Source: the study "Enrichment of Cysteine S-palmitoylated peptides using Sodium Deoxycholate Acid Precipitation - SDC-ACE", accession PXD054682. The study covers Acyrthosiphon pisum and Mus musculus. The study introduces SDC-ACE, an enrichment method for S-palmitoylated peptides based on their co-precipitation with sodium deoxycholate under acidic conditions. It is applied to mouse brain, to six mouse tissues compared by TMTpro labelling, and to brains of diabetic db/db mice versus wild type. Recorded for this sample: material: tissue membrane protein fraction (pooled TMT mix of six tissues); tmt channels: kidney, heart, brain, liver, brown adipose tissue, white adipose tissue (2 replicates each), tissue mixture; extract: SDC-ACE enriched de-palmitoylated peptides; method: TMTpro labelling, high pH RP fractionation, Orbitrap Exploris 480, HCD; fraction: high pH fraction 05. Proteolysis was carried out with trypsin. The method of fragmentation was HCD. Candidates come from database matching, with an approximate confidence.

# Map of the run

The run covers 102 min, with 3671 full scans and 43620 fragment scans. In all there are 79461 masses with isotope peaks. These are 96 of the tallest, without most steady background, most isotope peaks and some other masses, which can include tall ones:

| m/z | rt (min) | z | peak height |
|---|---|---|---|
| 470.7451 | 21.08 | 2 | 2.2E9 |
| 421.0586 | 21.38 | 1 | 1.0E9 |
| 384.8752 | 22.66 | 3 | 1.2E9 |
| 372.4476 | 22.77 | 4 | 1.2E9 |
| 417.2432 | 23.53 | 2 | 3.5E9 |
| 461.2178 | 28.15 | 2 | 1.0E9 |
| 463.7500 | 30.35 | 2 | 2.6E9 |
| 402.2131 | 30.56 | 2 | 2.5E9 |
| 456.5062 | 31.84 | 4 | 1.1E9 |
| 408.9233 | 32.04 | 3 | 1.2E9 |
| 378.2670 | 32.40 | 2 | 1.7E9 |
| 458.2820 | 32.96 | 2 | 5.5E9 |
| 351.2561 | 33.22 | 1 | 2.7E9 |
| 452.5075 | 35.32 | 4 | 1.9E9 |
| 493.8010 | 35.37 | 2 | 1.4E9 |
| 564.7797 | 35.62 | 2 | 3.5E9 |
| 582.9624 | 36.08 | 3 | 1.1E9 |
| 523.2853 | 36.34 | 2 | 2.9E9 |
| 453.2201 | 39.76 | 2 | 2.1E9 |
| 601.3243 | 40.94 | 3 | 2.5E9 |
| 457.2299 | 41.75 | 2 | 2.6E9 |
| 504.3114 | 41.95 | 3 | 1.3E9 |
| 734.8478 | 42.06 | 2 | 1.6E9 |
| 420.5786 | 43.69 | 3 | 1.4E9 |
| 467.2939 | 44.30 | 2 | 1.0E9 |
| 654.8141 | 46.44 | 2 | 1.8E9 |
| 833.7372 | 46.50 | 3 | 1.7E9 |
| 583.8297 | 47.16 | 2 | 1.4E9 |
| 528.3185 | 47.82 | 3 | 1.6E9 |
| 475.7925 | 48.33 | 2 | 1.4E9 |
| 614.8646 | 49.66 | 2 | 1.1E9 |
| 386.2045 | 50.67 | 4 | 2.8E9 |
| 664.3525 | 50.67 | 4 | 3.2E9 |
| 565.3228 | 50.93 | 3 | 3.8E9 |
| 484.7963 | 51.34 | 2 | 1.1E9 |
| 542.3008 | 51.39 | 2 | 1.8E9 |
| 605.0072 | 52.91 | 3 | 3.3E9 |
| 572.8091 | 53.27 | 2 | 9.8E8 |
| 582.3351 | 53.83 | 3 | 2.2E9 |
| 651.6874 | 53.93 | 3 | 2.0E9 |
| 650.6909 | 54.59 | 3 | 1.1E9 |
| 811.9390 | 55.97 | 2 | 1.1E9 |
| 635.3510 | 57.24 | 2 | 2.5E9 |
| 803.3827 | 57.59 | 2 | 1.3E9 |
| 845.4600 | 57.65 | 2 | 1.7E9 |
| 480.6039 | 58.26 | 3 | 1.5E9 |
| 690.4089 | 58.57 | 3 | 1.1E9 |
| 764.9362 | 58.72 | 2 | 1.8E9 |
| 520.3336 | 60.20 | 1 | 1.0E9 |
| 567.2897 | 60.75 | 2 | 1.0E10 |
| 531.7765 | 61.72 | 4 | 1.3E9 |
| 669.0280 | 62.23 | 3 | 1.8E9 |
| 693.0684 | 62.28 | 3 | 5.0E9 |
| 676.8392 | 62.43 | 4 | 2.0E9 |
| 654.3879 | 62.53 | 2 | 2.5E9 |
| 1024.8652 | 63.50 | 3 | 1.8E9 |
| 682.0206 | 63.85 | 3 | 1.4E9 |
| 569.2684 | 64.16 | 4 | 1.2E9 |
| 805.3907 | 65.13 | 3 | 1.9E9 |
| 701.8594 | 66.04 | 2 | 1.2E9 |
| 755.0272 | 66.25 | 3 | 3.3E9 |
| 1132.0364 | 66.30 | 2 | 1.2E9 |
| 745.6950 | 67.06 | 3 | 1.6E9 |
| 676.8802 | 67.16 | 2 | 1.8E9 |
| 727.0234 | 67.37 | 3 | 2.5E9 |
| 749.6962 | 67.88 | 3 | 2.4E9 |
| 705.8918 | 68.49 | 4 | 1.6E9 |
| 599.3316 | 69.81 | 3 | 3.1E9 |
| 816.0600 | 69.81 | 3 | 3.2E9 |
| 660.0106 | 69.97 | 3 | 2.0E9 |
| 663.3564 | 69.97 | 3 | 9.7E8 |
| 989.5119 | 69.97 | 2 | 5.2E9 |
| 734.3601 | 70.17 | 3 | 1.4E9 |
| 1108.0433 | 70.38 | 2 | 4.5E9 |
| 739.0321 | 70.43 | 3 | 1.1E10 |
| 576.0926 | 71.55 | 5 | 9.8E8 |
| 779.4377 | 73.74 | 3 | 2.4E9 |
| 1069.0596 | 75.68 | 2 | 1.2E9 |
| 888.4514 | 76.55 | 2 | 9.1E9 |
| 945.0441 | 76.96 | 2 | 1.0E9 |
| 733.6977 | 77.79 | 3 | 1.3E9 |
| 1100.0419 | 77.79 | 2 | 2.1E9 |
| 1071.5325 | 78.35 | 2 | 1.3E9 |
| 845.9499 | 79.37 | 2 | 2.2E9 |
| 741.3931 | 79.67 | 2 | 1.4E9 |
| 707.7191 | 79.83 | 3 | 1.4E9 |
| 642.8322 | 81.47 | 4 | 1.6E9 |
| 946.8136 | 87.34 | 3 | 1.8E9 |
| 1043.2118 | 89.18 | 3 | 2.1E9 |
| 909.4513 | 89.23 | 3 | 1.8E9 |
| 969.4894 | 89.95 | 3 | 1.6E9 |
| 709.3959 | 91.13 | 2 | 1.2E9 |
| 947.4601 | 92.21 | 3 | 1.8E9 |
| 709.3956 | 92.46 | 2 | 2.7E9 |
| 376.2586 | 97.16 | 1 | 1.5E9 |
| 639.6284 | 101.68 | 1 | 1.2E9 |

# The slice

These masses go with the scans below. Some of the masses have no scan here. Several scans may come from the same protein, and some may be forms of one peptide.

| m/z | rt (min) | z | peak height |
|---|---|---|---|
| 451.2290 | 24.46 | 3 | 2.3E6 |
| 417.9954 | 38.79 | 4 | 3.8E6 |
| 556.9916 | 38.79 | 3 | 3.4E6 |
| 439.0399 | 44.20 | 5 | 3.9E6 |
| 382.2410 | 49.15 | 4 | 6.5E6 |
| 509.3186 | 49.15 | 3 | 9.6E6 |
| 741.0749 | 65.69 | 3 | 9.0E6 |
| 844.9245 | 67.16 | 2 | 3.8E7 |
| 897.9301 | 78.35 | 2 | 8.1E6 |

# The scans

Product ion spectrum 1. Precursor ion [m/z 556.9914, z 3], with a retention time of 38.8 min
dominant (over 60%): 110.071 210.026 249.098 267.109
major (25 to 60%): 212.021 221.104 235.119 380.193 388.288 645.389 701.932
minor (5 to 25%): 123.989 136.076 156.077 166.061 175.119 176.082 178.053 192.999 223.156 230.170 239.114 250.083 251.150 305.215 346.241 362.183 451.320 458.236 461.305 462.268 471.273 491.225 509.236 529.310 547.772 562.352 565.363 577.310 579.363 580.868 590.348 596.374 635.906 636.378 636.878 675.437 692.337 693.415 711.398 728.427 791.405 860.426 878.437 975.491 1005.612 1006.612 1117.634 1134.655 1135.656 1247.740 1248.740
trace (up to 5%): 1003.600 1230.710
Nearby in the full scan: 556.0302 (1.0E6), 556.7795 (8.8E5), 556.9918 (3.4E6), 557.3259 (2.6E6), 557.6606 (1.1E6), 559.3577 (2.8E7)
Proposed peptides:
1. EHIEK[TMTpro]YK[TMTpro]N, confident, 99%
From: Medium-chain specific acyl-CoA dehydrogenase, mitochondrial (Acadm, P45952)
Explained peaks:
110.071 → imm. H
136.076 → imm. Y
223.156 → internal HI-CO
239.114 → a2
249.098 → b2-H2O
251.150 → internal HI
267.109 → b2
305.215 → tag ion
362.183 → b3-H2O
380.193 → b3
462.268 → b5-H2O 2+
471.273 → b5 2+
491.225 → b4-H2O
509.236 → b4
562.352 → internal EK[TMTpro]
565.363 → y2
580.868 → y4 2+
596.374 → internal K[TMTpro]Y
636.878 → y5-NH3 2+
645.389 → y5 2+
675.437 → internal IEK[TMTpro]
693.415 → y6-NH3 2+
701.932 → y6 2+
711.398 → y3-NH3
728.427 → y3

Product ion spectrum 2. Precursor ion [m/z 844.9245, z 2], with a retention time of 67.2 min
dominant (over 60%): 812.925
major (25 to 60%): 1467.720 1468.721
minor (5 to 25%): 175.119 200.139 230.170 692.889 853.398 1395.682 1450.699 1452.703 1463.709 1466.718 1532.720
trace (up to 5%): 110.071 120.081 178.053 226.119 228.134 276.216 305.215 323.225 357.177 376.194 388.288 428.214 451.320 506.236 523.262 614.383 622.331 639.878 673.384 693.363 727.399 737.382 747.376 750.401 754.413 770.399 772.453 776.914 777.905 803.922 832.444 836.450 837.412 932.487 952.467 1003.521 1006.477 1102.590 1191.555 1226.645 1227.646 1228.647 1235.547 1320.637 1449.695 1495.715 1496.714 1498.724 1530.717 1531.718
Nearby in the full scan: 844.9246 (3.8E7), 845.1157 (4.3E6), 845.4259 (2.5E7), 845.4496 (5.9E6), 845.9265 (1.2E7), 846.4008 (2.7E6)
Proposed peptides:
1. [Acetyl]-M[Oxidation]DK[TMTpro]VC[Carbamidomethyl]AVFGGSR, fairly confident, 90%
From: 3-oxoacyl-[acyl-carrier-protein] reductase (Cbr4, Q91VT4)
Explained peaks:
120.081 → imm. F
175.119 → y1
305.215 → tag ion
376.194 → y4
506.236 → y5-NH3
523.262 → y5
622.331 → y6
673.384 → b3-CH4SO
692.889 → y10 2+
693.363 → y7
737.382 → b3
750.401 → y11 2+
772.453 → b4-CH4SO
812.925 → p-CH4SO 2+
836.450 → b4
853.398 → y8
932.487 → b5-CH4SO
952.467 → y9
1003.521 → b6-CH4SO
1102.590 → b7-CH4SO
1496.714 → b11-H2O

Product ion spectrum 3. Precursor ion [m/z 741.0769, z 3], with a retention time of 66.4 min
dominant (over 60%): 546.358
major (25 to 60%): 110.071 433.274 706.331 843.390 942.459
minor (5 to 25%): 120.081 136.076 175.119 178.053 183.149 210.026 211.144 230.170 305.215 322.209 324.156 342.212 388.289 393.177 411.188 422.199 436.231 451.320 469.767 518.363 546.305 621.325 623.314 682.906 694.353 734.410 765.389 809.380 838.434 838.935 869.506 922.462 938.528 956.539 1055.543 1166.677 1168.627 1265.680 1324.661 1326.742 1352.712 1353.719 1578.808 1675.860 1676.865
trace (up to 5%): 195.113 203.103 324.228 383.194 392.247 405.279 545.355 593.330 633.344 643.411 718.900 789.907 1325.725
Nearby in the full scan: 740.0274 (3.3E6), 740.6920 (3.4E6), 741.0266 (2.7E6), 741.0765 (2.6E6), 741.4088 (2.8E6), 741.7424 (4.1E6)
Proposed peptides:
1. [TMTpro]-QIPPESPILVHC[Carbamidomethyl]SAGVGR, confident, 99%
From: Receptor-type tyrosine-protein phosphatase eta (Ptprj, Q64455)
Explained peaks:
110.071 → imm. H
175.119 → y1
183.149 → internal IP-CO
195.113 → internal PP
211.144 → internal IP
305.215 → tag ion
324.156 → internal PPE
324.228 → internal PIL
405.279 → a1
411.188 → internal PPES
422.199 → y8 2+
433.274 → b1
518.363 → a2
546.305 → y6
546.358 → b2
621.325 → internal PPESPI
633.344 → y12 2+
643.411 → b3
706.331 → y7
789.907 → y15 2+
838.434 → y16 2+
838.935 → y16 2+ isotope
843.390 → y8
869.506 → b5
938.528 → b6-H2O
942.459 → y9
956.539 → b6
1055.543 → y10
1166.677 → b8
1168.627 → y11
1265.680 → y12
1352.712 → y13
1353.719 → y13 isotope
1578.808 → y15
1675.860 → y16
1676.865 → y16 isotope

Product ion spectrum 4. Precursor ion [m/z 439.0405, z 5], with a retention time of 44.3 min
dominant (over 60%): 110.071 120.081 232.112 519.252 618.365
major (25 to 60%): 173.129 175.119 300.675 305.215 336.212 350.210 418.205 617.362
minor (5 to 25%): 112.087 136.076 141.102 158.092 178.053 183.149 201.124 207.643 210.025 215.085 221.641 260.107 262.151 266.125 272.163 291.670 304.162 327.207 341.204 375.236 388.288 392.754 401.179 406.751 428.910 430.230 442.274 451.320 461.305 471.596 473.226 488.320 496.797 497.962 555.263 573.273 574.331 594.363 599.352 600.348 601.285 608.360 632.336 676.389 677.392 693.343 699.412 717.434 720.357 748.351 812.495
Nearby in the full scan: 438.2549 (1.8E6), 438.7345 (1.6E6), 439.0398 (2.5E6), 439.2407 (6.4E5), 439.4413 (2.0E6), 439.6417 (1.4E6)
Proposed peptides:
1. [TMTpro]-HTGVIPTHHQFITNER, confident, 99%
From: Sorbin and SH3 domain-containing protein 1 (Sorbs1, Q62417)
Explained peaks:
110.071 → imm. H
112.087 → imm. R-NH3
120.081 → imm. F
158.092 → y1-NH3
175.119 → y1
221.641 → b1 2+
266.125 → internal HQ
272.163 → b2 2+
291.670 → b3-H2O 2+
300.675 → b3 2+
304.162 → y2
305.215 → tag ion
341.204 → b4-H2O 2+
350.210 → b4 2+
401.179 → y3-NH3
406.751 → b5 2+
418.205 → y3
428.910 → b9 3+
442.274 → b1
471.596 → b10 3+
473.226 → internal PTHH
496.797 → b7-H2O 2+
519.252 → y4
574.331 → b8 2+
600.348 → b3
601.285 → internal PTHHQ
632.336 → y5
699.412 → b4
748.351 → internal PTHHQF
812.495 → b5

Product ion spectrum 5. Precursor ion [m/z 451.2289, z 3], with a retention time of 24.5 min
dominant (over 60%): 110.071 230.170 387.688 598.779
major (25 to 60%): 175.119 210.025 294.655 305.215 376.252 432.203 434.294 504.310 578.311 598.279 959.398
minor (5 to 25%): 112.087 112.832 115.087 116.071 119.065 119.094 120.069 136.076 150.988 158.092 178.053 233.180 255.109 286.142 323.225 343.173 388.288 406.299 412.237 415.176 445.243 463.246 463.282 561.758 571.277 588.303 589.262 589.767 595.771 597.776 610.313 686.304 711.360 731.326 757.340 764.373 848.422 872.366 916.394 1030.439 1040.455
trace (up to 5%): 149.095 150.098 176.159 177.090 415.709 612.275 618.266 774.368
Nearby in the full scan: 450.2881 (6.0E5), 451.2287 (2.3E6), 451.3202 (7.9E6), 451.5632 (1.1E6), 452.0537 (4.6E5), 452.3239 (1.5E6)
Proposed peptides:
1. [TMTpro]-ASDADRPC[Carbamidomethyl]R, confident, 99%
From: N(6)-adenosine-methyltransferase catalytic subunit METTL3 (Mettl3, Q8C3P7)
Explained peaks:
112.087 → imm. R-NH3
158.092 → y1-NH3
175.119 → y1
286.142 → y4-NH3 2+
294.655 → y4 2+
305.215 → tag ion
343.173 → internal ADR
376.252 → b1
387.688 → y6 2+
415.176 → y3-NH3
432.203 → y3
463.282 → b2
571.277 → y4-NH3
578.311 → b3
588.303 → y4
686.304 → y5-NH3
757.340 → y6-NH3
764.373 → b5
774.368 → y6
872.366 → y7-NH3
959.398 → y8-NH3

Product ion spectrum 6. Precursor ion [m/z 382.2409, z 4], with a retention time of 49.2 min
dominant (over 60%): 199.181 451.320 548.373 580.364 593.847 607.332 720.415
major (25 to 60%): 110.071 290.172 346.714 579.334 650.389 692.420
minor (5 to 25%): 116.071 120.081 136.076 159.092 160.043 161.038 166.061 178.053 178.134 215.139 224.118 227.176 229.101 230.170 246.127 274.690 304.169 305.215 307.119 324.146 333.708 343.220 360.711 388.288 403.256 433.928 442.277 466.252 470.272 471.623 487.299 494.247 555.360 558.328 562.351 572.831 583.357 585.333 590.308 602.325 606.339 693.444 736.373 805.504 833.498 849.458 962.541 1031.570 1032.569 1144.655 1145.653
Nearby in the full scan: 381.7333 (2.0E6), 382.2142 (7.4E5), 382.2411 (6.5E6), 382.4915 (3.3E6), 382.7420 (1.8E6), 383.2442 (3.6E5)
Proposed peptides:
1. LIIAREHIEK[TMTpro], confident, 99%
From: Medium-chain specific acyl-CoA dehydrogenase, mitochondrial (Acadm, P45952)
Explained peaks:
110.071 → imm. H
199.181 → a2
227.176 → b2
305.215 → tag ion
433.928 → y8 3+
451.320 → y1
470.272 → internal IARE
471.623 → y9 3+
494.247 → internal AREH
558.328 → y6 2+
562.351 → y2-H2O
580.364 → y2
585.333 → y7-NH3 2+
593.847 → y7 2+
650.389 → y8 2+
693.444 → y3
805.504 → a7
833.498 → b7

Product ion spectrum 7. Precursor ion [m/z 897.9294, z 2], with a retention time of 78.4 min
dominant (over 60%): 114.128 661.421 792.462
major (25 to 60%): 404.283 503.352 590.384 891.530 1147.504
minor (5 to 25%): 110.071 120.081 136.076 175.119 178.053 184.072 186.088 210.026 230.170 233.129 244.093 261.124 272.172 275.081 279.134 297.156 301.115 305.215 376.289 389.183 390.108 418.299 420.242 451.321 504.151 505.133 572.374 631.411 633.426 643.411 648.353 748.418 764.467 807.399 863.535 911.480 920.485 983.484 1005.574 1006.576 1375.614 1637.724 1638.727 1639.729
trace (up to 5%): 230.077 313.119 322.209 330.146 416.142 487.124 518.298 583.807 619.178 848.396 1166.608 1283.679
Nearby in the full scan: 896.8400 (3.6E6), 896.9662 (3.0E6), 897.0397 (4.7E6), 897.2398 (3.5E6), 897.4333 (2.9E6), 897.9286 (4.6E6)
Proposed peptides:
1. [TMTpro]-DLDGMFIYNC[Carbamidomethyl]SR, fairly confident, 90%
From: ATPase MORC2A (Morc2a, Q69ZX6)
Explained peaks:
120.081 → imm. F
136.076 → imm. Y
175.119 → y1
305.215 → tag ion
420.242 → b1
648.353 → b3
983.484 → b6
1147.504 → y9
1375.614 → y11

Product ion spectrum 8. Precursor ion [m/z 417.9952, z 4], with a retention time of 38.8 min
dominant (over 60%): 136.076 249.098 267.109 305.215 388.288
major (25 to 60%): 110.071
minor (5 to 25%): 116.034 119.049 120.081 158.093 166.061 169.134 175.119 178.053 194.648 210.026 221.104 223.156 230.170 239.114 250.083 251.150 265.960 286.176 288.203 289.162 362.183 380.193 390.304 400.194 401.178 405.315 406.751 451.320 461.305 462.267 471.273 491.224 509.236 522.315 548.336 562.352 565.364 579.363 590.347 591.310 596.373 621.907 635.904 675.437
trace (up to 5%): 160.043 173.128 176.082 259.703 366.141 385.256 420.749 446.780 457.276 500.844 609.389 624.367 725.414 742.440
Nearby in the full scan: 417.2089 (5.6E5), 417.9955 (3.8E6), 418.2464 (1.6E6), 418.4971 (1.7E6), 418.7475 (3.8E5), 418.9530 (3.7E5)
Same neutral mass as scan 1, in a different charge state and at about the same time. Recurring here: scan 1's b2, b3, b4, b5 2+ and y2.
Proposed peptides:
1. EHIEK[TMTpro]YK[TMTpro]N, confident, 99%
From: Medium-chain specific acyl-CoA dehydrogenase, mitochondrial (Acadm, P45952)
Explained peaks:
110.071 → imm. H
116.034 → y1-NH3
136.076 → imm. Y
239.114 → a2
249.098 → b2-H2O
267.109 → b2
305.215 → tag ion
362.183 → b3-H2O
380.193 → b3
462.267 → b5-H2O 2+
471.273 → b5 2+
491.224 → b4-H2O
509.236 → b4
548.336 → y2-NH3
565.364 → y2
675.437 → internal IEK[TMTpro]
725.414 → internal EK[TMTpro]Y

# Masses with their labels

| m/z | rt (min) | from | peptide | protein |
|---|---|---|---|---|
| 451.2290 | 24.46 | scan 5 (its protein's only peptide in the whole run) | [TMTpro]-ASDADRPC[Carbamidomethyl]R | Mettl3 (rests on one peptide) |
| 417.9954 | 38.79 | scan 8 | EHIEK[TMTpro]YK[TMTpro]N | Acadm |
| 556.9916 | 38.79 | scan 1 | EHIEK[TMTpro]YK[TMTpro]N | Acadm |
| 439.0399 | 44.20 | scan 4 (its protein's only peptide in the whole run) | [TMTpro]-HTGVIPTHHQFITNER | Sorbs1 (rests on one peptide) |
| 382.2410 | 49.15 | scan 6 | LIIAREHIEK[TMTpro] | Acadm |
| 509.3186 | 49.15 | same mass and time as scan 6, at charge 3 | LIIAREHIEK[TMTpro] | Acadm |
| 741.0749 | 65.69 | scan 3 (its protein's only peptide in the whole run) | [TMTpro]-QIPPESPILVHC[Carbamidomethyl]SAGVGR | Ptprj (rests on one peptide) |
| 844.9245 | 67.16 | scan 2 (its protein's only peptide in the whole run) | [Acetyl]-M[Oxidation]DK[TMTpro]VC[Carbamidomethyl]AVFGGSR | Cbr4 (rests on one peptide) |
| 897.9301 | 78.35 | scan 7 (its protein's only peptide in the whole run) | [TMTpro]-DLDGMFIYNC[Carbamidomethyl]SR | Morc2a (rests on one peptide) |

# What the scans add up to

- Scans 1, 6 and 8: 2 peptides of Medium-chain specific acyl-CoA dehydrogenase, mitochondrial (Acadm, P45952). These scans cover residues 409-421 of its 421 residues.